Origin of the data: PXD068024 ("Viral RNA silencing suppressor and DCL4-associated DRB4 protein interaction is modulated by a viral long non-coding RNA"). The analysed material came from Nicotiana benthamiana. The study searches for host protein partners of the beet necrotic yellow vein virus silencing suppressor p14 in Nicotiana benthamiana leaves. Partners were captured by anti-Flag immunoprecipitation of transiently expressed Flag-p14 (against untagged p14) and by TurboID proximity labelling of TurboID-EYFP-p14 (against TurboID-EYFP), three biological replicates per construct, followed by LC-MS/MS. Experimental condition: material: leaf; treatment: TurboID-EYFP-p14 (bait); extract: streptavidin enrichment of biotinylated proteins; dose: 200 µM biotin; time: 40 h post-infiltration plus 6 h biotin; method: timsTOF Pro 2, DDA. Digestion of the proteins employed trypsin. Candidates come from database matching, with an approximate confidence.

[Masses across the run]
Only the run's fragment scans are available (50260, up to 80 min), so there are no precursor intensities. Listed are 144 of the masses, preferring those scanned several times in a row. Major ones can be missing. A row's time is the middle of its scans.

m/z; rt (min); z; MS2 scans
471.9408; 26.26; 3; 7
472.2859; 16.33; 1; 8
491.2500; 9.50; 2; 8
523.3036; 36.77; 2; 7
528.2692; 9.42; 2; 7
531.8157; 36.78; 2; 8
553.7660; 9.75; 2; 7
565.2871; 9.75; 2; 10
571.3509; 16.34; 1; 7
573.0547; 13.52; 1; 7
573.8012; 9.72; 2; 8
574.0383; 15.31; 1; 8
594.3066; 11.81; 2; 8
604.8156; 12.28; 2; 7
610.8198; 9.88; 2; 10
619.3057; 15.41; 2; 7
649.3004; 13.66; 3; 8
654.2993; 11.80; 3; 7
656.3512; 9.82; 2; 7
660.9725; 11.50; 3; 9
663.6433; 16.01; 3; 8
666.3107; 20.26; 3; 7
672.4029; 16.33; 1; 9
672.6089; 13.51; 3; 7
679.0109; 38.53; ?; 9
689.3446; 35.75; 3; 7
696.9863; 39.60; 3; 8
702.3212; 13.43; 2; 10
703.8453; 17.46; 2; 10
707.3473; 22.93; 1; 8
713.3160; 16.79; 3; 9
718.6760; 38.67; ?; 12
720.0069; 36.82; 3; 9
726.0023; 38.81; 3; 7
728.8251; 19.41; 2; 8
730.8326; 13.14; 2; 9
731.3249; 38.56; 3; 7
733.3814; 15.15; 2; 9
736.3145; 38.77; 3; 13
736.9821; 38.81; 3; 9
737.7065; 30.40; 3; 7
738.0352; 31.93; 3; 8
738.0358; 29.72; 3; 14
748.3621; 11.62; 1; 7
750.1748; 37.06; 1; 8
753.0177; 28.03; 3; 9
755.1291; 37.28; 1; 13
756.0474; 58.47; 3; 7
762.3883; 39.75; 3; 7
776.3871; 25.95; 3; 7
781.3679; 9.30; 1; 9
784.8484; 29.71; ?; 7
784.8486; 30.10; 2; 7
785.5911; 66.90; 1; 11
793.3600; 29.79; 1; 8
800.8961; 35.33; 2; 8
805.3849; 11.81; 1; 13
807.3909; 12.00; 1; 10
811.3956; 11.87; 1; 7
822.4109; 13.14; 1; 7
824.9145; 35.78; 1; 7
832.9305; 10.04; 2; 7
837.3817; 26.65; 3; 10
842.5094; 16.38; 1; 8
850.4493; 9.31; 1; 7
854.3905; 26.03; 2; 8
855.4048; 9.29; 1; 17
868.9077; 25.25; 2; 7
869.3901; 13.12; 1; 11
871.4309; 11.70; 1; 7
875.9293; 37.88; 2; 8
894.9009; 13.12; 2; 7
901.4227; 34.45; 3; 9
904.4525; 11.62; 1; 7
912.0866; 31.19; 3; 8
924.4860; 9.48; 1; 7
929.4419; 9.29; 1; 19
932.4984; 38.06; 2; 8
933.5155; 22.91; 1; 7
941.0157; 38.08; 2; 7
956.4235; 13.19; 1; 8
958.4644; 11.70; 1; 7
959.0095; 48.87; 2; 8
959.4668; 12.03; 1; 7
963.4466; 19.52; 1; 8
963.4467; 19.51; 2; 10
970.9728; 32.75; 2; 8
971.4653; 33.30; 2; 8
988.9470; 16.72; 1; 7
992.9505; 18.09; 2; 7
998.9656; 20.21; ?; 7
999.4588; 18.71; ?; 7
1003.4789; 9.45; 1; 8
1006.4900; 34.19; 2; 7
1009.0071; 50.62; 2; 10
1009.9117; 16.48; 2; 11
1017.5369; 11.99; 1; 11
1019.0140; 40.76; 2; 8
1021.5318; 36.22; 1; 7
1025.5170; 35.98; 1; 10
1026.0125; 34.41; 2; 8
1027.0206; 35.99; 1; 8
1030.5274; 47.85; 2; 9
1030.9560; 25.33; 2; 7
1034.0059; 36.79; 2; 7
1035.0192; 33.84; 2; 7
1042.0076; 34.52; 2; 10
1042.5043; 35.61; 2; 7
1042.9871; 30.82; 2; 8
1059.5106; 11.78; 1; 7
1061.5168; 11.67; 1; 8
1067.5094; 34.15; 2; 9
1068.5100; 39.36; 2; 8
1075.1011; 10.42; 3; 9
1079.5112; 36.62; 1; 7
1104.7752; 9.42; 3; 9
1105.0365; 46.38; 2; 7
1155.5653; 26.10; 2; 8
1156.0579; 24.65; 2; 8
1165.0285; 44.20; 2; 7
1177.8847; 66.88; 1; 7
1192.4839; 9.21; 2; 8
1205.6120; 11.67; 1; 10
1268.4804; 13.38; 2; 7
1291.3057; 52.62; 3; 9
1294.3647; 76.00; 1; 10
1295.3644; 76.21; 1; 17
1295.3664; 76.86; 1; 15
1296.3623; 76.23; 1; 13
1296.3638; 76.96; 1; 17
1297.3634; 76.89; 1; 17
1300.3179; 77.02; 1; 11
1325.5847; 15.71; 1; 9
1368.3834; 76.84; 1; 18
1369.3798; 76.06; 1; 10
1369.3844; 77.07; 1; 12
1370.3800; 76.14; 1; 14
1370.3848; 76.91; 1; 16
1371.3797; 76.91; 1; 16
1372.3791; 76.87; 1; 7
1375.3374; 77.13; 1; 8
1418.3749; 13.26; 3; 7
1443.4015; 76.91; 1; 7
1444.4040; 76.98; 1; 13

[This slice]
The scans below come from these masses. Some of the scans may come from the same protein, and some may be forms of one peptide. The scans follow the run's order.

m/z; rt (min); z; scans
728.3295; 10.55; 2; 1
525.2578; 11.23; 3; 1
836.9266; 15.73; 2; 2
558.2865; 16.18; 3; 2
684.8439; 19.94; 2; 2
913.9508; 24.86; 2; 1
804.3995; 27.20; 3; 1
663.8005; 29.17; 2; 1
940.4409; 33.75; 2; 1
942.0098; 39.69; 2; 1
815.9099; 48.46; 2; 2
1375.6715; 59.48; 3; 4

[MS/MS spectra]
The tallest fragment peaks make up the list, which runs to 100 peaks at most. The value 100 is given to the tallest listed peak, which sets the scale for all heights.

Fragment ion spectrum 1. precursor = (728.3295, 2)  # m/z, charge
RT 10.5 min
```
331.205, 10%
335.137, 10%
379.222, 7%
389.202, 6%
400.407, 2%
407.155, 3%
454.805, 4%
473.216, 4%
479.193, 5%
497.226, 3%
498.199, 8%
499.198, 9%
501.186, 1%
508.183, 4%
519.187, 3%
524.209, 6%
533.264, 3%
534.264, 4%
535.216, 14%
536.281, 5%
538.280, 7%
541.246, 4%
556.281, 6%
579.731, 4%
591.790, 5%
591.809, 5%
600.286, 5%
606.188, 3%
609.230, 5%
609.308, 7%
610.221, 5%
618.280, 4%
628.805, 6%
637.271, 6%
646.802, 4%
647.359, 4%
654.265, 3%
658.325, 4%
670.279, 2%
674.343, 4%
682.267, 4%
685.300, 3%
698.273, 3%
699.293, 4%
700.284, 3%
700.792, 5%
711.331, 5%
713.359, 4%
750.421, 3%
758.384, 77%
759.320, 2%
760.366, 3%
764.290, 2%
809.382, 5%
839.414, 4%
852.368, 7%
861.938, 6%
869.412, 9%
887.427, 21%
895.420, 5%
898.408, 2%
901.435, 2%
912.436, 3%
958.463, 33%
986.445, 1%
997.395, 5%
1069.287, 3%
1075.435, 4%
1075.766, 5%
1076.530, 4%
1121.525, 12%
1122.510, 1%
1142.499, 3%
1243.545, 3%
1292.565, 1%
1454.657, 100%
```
Labelled peaks:
mz,ion
331.21,y(3)
335.14,b(3)
498.20,b(4)
533.26,y(5)
618.28,y(11)(2+)
646.80,y(12)(2+)
698.27,b(6)
758.38,y(7)
869.41,y(8)-18
887.43,y(8)
958.46,y(9)
1121.53,y(10)
1292.57,y(12)
Candidate sequences: {"YGNYAEPQDSGVR": "99%"}
Source protein: starch synthase (LOC104228246, A0A1U7WNW2, Nicotiana sylvestris)

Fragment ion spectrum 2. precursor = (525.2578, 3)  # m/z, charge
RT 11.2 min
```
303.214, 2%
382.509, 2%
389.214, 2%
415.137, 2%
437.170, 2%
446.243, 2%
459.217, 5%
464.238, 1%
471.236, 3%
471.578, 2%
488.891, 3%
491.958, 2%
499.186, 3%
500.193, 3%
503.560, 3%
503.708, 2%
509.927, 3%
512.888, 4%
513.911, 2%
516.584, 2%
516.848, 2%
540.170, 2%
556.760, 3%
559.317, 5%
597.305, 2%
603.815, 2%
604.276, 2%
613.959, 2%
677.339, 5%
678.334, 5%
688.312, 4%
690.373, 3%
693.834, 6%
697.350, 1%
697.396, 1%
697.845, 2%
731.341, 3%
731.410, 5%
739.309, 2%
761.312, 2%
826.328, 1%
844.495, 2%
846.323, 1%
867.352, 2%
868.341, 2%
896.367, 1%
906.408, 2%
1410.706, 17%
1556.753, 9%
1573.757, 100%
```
Labelled peaks:
mz,ion
303.21,y(2)
677.34,y(11)(2+)
697.35,y(12)-17(2+)
731.41,y(6)
844.50,y(7)
1410.71,y(12)
Candidate sequences: {"YGDEQHLDEALKR": "90%"}
Source protein: Uncharacterized protein LOC104245106 (LOC104245106, A0A1U7Y4C8, Nicotiana sylvestris)

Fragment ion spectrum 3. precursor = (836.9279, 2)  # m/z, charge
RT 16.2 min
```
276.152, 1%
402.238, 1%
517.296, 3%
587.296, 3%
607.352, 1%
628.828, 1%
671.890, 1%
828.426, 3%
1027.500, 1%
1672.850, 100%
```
Labelled peaks:
mz,ion
276.15,y(2)
517.30,y(4)
607.35,y(11)(2+)
828.43,prec-17(2+)
1027.50,b(10)
1672.85,prec
Candidate sequences: {"NSEELRGGAIEQLEK": "90%"}
Source protein: ATP synthase subunit b, chloroplastic (atpF, Q3C1H3, Nicotiana sylvestris)

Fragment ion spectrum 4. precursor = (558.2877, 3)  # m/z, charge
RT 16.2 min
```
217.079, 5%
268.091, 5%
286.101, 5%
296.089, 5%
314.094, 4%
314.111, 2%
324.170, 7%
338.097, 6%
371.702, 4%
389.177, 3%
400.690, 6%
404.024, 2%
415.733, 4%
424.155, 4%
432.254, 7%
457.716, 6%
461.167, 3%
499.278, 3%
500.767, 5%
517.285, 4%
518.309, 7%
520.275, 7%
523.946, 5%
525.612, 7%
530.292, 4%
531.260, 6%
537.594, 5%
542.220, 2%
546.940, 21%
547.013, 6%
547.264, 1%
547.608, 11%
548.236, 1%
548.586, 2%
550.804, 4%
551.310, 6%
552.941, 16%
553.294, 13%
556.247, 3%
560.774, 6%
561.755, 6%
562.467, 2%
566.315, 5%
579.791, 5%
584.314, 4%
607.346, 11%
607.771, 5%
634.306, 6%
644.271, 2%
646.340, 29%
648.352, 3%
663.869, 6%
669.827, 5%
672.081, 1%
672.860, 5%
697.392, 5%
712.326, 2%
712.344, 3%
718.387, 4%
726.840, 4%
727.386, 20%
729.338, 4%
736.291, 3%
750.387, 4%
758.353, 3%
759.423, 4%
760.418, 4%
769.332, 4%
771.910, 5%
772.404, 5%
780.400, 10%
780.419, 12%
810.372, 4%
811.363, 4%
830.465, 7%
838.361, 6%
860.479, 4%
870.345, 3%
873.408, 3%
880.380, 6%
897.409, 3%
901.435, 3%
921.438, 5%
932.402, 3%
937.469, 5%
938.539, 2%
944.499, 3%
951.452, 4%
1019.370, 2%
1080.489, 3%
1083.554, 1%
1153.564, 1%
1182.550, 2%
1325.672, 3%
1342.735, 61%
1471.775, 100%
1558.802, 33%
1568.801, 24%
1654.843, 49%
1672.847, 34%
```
Labelled peaks:
mz,ion
314.09,b(3)-17
371.70,y(6)-17(2+)
415.73,y(7)(2+)
457.72,b(9)(2+)
499.28,y(4)-18
520.28,y(14)(3+)
550.80,y(10)(2+)
607.35,y(11)(2+)
634.31,b(12)-17(2+)
646.34,y(5)
712.33,b(6)-17
727.39,y(13)-18(2+)
729.34,b(6)
759.42,y(6)
830.47,y(7)
897.41,b(9)-17
944.50,y(9)
1342.74,y(12)
1471.78,y(13)
1558.80,y(14)
1672.85,prec
Candidate sequences: {"NSEELRGGAIEQLEK": "99%"}
Source protein: ATP synthase subunit b, chloroplastic (atpF, Q3C1H3, Nicotiana sylvestris)

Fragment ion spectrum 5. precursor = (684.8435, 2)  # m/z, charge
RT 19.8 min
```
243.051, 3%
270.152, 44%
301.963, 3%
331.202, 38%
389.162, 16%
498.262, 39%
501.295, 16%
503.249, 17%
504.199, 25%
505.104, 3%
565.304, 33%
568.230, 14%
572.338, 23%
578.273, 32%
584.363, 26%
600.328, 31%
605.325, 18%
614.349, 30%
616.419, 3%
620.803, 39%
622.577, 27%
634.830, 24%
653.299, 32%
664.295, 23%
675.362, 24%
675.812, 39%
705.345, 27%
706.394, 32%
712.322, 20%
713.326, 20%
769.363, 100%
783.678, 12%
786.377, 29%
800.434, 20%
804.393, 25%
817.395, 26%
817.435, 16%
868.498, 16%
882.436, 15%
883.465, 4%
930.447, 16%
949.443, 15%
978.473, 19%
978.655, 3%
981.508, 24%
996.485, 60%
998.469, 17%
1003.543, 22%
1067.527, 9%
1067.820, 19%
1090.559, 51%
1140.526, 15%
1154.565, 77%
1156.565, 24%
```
Labelled peaks:
mz,ion
565.30,y(5)
572.34,a(6)
600.33,b(6)
769.36,y(7)
786.38,b(8)-18
804.39,b(8)
882.44,y(8)
978.47,y(9)-18
996.49,y(9)
1067.53,y(10)
1090.56,y(11)-64
1154.57,y(11)
Candidate sequences: {"TISANIGM[Oxidation]LGTM[Oxidation]K": "99%"}
Source protein: ATP synthase subunit b, chloroplastic (atpF, Q3C1H3, Nicotiana sylvestris)

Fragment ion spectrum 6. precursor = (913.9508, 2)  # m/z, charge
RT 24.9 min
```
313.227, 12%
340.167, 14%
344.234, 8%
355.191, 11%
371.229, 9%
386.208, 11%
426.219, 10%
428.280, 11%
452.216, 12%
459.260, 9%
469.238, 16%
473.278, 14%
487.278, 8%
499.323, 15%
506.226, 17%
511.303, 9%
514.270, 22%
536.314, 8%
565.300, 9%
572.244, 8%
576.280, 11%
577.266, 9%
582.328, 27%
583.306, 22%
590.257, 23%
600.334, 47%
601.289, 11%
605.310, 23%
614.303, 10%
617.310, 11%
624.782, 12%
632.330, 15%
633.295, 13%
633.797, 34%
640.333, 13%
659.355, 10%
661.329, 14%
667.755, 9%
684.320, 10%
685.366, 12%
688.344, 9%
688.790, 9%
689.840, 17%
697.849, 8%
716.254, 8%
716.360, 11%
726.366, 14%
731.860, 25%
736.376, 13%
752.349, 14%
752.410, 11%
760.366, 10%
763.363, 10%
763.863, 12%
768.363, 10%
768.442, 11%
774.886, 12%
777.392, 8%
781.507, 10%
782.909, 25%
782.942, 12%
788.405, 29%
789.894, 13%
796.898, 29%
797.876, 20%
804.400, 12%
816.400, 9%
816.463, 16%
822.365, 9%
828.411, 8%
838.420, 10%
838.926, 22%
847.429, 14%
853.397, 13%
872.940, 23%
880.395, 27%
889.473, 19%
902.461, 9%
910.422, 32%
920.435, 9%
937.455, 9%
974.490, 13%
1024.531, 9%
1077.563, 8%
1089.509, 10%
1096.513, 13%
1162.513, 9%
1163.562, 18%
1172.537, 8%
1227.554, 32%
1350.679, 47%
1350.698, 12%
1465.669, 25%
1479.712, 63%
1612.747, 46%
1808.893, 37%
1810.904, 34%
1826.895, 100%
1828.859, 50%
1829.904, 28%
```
Relative to scan 5, the neutral mass is about 458.21 Da heavier. Recurring here: that scan's b(6) and b(8). Moved by the same mass: scan 5's y(7) to 1227.55 (y(11) here), y(11) to 1612.75 (y(15) here).
Labelled peaks:
mz,ion
355.19,b(4)-18
371.23,internal KEI
469.24,b(5)-18
506.23,internal TM[Oxidation]KE
577.27,y(10)-17(2+)
582.33,b(6)-18
583.31,b(6)-17
600.33,b(6)
605.31,y(5)
640.33,b(7)-17
731.86,b(14)-17(2+)
752.35,y(6)
763.36,y(14)(2+)
763.86,y(14)(2+) M+1
796.90,b(15)(2+)
797.88,y(15)-18(2+)
804.40,b(8)
838.42,b(16)-18(2+)
838.93,b(16)-17(2+)
847.43,b(16)(2+)
853.40,y(7)
910.42,y(8)
974.49,b(10)
1163.56,y(11)-64
1227.55,y(11)
1350.68,b(13)
1479.71,b(14)
1612.75,y(15)
Candidate sequences: {"TISANIGM[Oxidation]LGTM[Oxidation]KEITD": "99%"}
Source protein: ATP synthase subunit b, chloroplastic (atpF, Q3C1H3, Nicotiana sylvestris)

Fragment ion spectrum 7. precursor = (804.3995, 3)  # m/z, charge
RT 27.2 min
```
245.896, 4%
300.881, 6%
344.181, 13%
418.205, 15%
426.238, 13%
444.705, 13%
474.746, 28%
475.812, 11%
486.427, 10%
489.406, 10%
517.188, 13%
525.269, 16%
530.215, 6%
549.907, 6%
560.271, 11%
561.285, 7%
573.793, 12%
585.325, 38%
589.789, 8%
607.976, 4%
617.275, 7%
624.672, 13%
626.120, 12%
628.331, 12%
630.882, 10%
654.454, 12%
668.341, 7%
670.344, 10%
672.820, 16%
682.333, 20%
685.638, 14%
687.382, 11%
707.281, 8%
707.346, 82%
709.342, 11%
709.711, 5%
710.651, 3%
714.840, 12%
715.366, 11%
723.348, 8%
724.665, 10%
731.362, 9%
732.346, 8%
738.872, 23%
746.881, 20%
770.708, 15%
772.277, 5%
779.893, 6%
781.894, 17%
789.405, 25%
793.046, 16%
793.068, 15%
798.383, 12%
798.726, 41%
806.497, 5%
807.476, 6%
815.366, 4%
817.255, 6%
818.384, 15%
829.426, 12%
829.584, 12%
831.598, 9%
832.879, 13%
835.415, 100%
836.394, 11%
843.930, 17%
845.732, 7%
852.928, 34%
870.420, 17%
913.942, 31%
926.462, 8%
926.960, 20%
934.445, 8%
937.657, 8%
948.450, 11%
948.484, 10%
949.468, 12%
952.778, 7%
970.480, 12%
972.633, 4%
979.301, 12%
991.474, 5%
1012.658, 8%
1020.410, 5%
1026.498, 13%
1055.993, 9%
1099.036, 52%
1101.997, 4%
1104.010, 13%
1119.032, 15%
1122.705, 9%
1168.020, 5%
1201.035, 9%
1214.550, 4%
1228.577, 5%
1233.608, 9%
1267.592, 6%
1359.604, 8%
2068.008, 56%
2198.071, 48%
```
Labelled peaks:
mz,ion
344.18,b(3)
418.21,y(6)(2+)
474.75,y(7)(2+)
525.27,y(8)(2+)
560.27,y(4)
585.33,b(5)
589.79,y(9)(2+)
672.82,b(11)-18(2+)
707.35,y(5)
723.35,b(12)-18(2+)
732.35,b(12)(2+)
779.89,b(13)-18(2+)
798.38,prec-18(3+)
798.73,prec-17(3+)
818.38,y(6)-17
835.42,y(6)
843.93,b(14)-18(2+)
852.93,b(14)(2+)
913.94,y(14)(2+)
926.46,b(15)(2+)
948.48,y(7)
970.48,y(15)(2+)
991.47,b(8)
1099.04,y(17)(2+)
1119.03,b(18)(2+)
1233.61,b(10)
2068.01,y(16)
Candidate sequences: {"TLEQLENYKNETIQFEQQR": "99%"}
Source protein: ATP synthase subunit b, chloroplastic (atpF, Q3C1H3, Nicotiana sylvestris)

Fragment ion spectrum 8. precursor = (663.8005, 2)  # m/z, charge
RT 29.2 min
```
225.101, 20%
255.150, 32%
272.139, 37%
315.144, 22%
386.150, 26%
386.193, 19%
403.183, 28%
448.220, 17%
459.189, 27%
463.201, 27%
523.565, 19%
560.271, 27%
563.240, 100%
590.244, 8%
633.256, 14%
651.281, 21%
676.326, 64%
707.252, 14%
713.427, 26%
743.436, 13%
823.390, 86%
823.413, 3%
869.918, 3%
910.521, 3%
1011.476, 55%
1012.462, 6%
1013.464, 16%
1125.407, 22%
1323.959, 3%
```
Labelled peaks:
mz,ion
448.22,y(4)
563.24,y(5)
633.26,b(5)-18
651.28,b(5)
676.33,y(6)
823.39,y(7)
1011.48,y(9)
Candidate sequences: {"EWSTFLDSEGR": "99%"}
Source protein: TBC1 domain family member 15 (LOC104237199, A0A1U7XFG4, Nicotiana sylvestris)

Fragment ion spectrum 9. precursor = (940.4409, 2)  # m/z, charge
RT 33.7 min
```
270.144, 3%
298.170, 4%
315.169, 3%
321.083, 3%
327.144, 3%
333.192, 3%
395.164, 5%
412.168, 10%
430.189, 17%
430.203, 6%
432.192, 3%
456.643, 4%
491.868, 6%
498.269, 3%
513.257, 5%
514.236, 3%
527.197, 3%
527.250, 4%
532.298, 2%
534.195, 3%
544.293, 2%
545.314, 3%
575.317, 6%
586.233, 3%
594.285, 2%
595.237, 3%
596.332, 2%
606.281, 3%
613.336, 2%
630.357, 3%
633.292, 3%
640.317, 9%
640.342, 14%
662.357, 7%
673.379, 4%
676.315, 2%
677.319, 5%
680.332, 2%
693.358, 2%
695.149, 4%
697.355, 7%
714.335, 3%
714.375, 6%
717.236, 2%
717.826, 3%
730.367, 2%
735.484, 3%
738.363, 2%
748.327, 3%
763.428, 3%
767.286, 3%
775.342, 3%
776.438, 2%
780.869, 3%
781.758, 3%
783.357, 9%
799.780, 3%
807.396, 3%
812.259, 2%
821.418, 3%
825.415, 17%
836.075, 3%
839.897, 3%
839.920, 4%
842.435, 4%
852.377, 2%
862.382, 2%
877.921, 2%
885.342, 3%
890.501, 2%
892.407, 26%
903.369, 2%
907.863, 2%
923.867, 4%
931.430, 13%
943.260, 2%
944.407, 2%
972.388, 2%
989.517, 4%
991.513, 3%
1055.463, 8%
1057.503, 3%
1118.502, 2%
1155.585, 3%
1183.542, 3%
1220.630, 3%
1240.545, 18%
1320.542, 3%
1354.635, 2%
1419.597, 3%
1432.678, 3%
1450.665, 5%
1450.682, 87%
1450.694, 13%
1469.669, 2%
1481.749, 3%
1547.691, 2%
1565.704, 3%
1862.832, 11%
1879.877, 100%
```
Labelled peaks:
mz,ion
315.17,b(3)
333.19,y(2)
430.19,b(4)
527.25,b(5)
575.32,y(4)
640.34,b(6)
677.32,y(11)(2+)
680.33,b(7)-17
697.36,b(7)
783.36,y(13)(2+)
807.40,b(8)-18
825.42,b(8)
839.90,y(14)(2+)
892.41,y(7)
931.43,prec-18(2+)
1055.46,y(8)
1057.50,b(10)-18
1183.54,y(9)
1240.55,y(10)
1432.68,y(12)-18
1450.68,y(12)
1547.69,b(14)
1565.70,y(13)
1879.88,prec
Candidate sequences: {"SNIDPIGQYSDDEIWK": "90%", "SNIDPLGQYSDDEIWK": "5%"}
These differ only by I and L, which have the same mass.
Source protein: ABC-type xenobiotic transporter (LOC104210647, A0A1U7V817, Nicotiana sylvestris)

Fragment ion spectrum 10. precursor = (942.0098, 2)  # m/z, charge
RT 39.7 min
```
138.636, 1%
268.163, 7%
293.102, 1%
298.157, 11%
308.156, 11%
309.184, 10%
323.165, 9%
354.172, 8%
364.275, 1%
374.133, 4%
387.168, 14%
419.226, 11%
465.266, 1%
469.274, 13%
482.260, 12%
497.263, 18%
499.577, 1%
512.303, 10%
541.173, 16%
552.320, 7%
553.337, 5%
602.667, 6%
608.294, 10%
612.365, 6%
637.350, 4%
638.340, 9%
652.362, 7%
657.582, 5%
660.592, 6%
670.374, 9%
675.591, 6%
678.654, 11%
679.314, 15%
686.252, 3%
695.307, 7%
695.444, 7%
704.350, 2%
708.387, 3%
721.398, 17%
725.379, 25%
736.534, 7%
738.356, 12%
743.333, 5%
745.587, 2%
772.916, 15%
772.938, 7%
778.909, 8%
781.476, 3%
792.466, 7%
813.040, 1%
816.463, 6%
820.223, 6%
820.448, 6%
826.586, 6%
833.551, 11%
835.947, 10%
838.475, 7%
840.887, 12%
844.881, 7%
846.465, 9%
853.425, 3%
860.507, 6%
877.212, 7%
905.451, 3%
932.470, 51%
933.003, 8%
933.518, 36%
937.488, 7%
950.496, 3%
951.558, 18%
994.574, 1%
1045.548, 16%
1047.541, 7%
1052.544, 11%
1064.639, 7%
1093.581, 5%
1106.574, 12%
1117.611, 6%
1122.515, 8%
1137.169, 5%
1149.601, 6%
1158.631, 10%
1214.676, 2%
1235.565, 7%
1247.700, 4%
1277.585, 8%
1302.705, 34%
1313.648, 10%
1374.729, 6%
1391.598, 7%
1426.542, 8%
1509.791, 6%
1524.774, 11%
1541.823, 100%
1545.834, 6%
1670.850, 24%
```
Labelled peaks:
mz,ion
638.34,b(7)
704.35,y(6)
725.38,b(8)
820.45,b(9)-18
835.95,y(16)(2+)
838.48,b(9)
932.47,y(8)
933.00,prec-18(2+)
951.56,b(10)
1045.55,y(9)
1064.64,b(11)
1158.63,y(10)
1302.71,y(12)
1524.77,y(15)-17
1541.82,y(15)
1670.85,y(16)
Candidate sequences: {"LVEPAAGSIIIDDVDISR": "99%"}
Source protein: ABC-type xenobiotic transporter (LOC104210647, A0A1U7V817, Nicotiana sylvestris)

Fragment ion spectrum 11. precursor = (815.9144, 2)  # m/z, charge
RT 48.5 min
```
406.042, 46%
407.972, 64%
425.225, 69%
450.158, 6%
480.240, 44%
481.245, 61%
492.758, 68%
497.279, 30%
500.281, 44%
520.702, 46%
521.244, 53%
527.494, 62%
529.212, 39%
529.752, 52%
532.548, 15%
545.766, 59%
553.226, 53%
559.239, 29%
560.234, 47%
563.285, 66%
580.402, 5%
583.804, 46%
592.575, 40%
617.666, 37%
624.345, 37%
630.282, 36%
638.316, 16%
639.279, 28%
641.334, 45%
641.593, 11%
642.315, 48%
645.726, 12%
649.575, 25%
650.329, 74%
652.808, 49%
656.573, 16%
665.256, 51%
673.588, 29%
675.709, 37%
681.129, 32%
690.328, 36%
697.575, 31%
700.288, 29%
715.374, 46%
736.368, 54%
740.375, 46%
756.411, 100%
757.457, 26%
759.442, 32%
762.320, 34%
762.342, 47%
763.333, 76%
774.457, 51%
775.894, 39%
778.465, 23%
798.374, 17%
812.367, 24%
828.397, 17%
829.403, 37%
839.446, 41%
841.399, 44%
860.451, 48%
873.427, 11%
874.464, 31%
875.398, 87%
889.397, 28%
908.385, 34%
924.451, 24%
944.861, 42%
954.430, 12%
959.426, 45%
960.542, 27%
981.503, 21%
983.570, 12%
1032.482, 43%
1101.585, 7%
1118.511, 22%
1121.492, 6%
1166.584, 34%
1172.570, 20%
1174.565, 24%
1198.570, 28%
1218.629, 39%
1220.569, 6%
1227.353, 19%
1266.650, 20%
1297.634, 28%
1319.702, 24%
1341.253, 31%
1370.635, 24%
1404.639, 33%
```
Labelled peaks: no assignments
Candidate sequences: no peptide assigned

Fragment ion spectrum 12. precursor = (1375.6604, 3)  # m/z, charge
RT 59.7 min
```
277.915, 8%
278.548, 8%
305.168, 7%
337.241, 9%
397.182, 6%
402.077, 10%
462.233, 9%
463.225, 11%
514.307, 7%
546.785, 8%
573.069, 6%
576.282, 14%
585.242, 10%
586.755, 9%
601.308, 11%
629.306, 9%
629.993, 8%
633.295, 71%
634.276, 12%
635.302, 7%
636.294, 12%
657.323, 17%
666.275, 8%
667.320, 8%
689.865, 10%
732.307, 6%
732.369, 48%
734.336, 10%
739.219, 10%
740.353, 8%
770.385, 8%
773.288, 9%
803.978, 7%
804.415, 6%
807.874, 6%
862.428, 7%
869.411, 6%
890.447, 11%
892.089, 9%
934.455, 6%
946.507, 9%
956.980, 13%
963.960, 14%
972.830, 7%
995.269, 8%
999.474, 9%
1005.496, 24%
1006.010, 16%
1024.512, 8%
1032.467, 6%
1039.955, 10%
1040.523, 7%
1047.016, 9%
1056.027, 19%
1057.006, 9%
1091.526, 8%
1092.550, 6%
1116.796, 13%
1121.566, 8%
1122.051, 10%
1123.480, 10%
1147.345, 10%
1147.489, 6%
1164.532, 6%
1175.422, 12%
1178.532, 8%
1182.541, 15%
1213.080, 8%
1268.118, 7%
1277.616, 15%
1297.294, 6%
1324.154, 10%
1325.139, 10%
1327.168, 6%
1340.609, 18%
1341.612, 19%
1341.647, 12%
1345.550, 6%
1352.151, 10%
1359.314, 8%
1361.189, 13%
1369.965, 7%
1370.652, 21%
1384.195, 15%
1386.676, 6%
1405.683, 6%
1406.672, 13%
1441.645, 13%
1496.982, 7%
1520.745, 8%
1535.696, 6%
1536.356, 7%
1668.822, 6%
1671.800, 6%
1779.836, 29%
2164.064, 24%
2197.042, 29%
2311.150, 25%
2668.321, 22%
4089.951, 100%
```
Labelled peaks: no assignments
Candidate sequences: no confident match

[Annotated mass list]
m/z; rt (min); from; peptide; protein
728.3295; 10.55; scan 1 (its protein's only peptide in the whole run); YGNYAEPQDSGVR; starch synthase (A0A1U7WNW2) (rests on one peptide)
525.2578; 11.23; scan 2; YGDEQHLDEALKR; Uncharacterized protein LOC104245106 (A0A1U7Y4C8)
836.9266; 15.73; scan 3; NSEELRGGAIEQLEK; atpF
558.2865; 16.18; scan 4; NSEELRGGAIEQLEK; atpF
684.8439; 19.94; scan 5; TISANIGM[Oxidation]LGTM[Oxidation]K; atpF
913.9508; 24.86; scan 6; TISANIGM[Oxidation]LGTM[Oxidation]KEITD; atpF
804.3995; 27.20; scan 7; TLEQLENYKNETIQFEQQR; atpF
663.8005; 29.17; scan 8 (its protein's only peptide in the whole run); EWSTFLDSEGR; TBC1 domain family member 15 (A0A1U7XFG4) (rests on one peptide)
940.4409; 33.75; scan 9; SNIDPIGQYSDDEIWK; ABC-type xenobiotic transporter (A0A1U7V817)
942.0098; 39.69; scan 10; LVEPAAGSIIIDDVDISR; ABC-type xenobiotic transporter (A0A1U7V817)
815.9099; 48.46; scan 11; unlabelled; -
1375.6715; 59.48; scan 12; unlabelled; -

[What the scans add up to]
- Scans 3, 4, 5, 6 and 7: 4 peptides of ATP synthase subunit b, chloroplastic (atpF, Q3C1H3, Nicotiana sylvestris). These scans cover residues 66-80, 117-135 and 168-184 of its 184 residues.
- Scans 9 and 10: 2 peptides of ABC-type xenobiotic transporter (LOC104210647, A0A1U7V817, Nicotiana sylvestris). These scans cover residues 1322-1339 and 1365-1380 of its 1514 residues.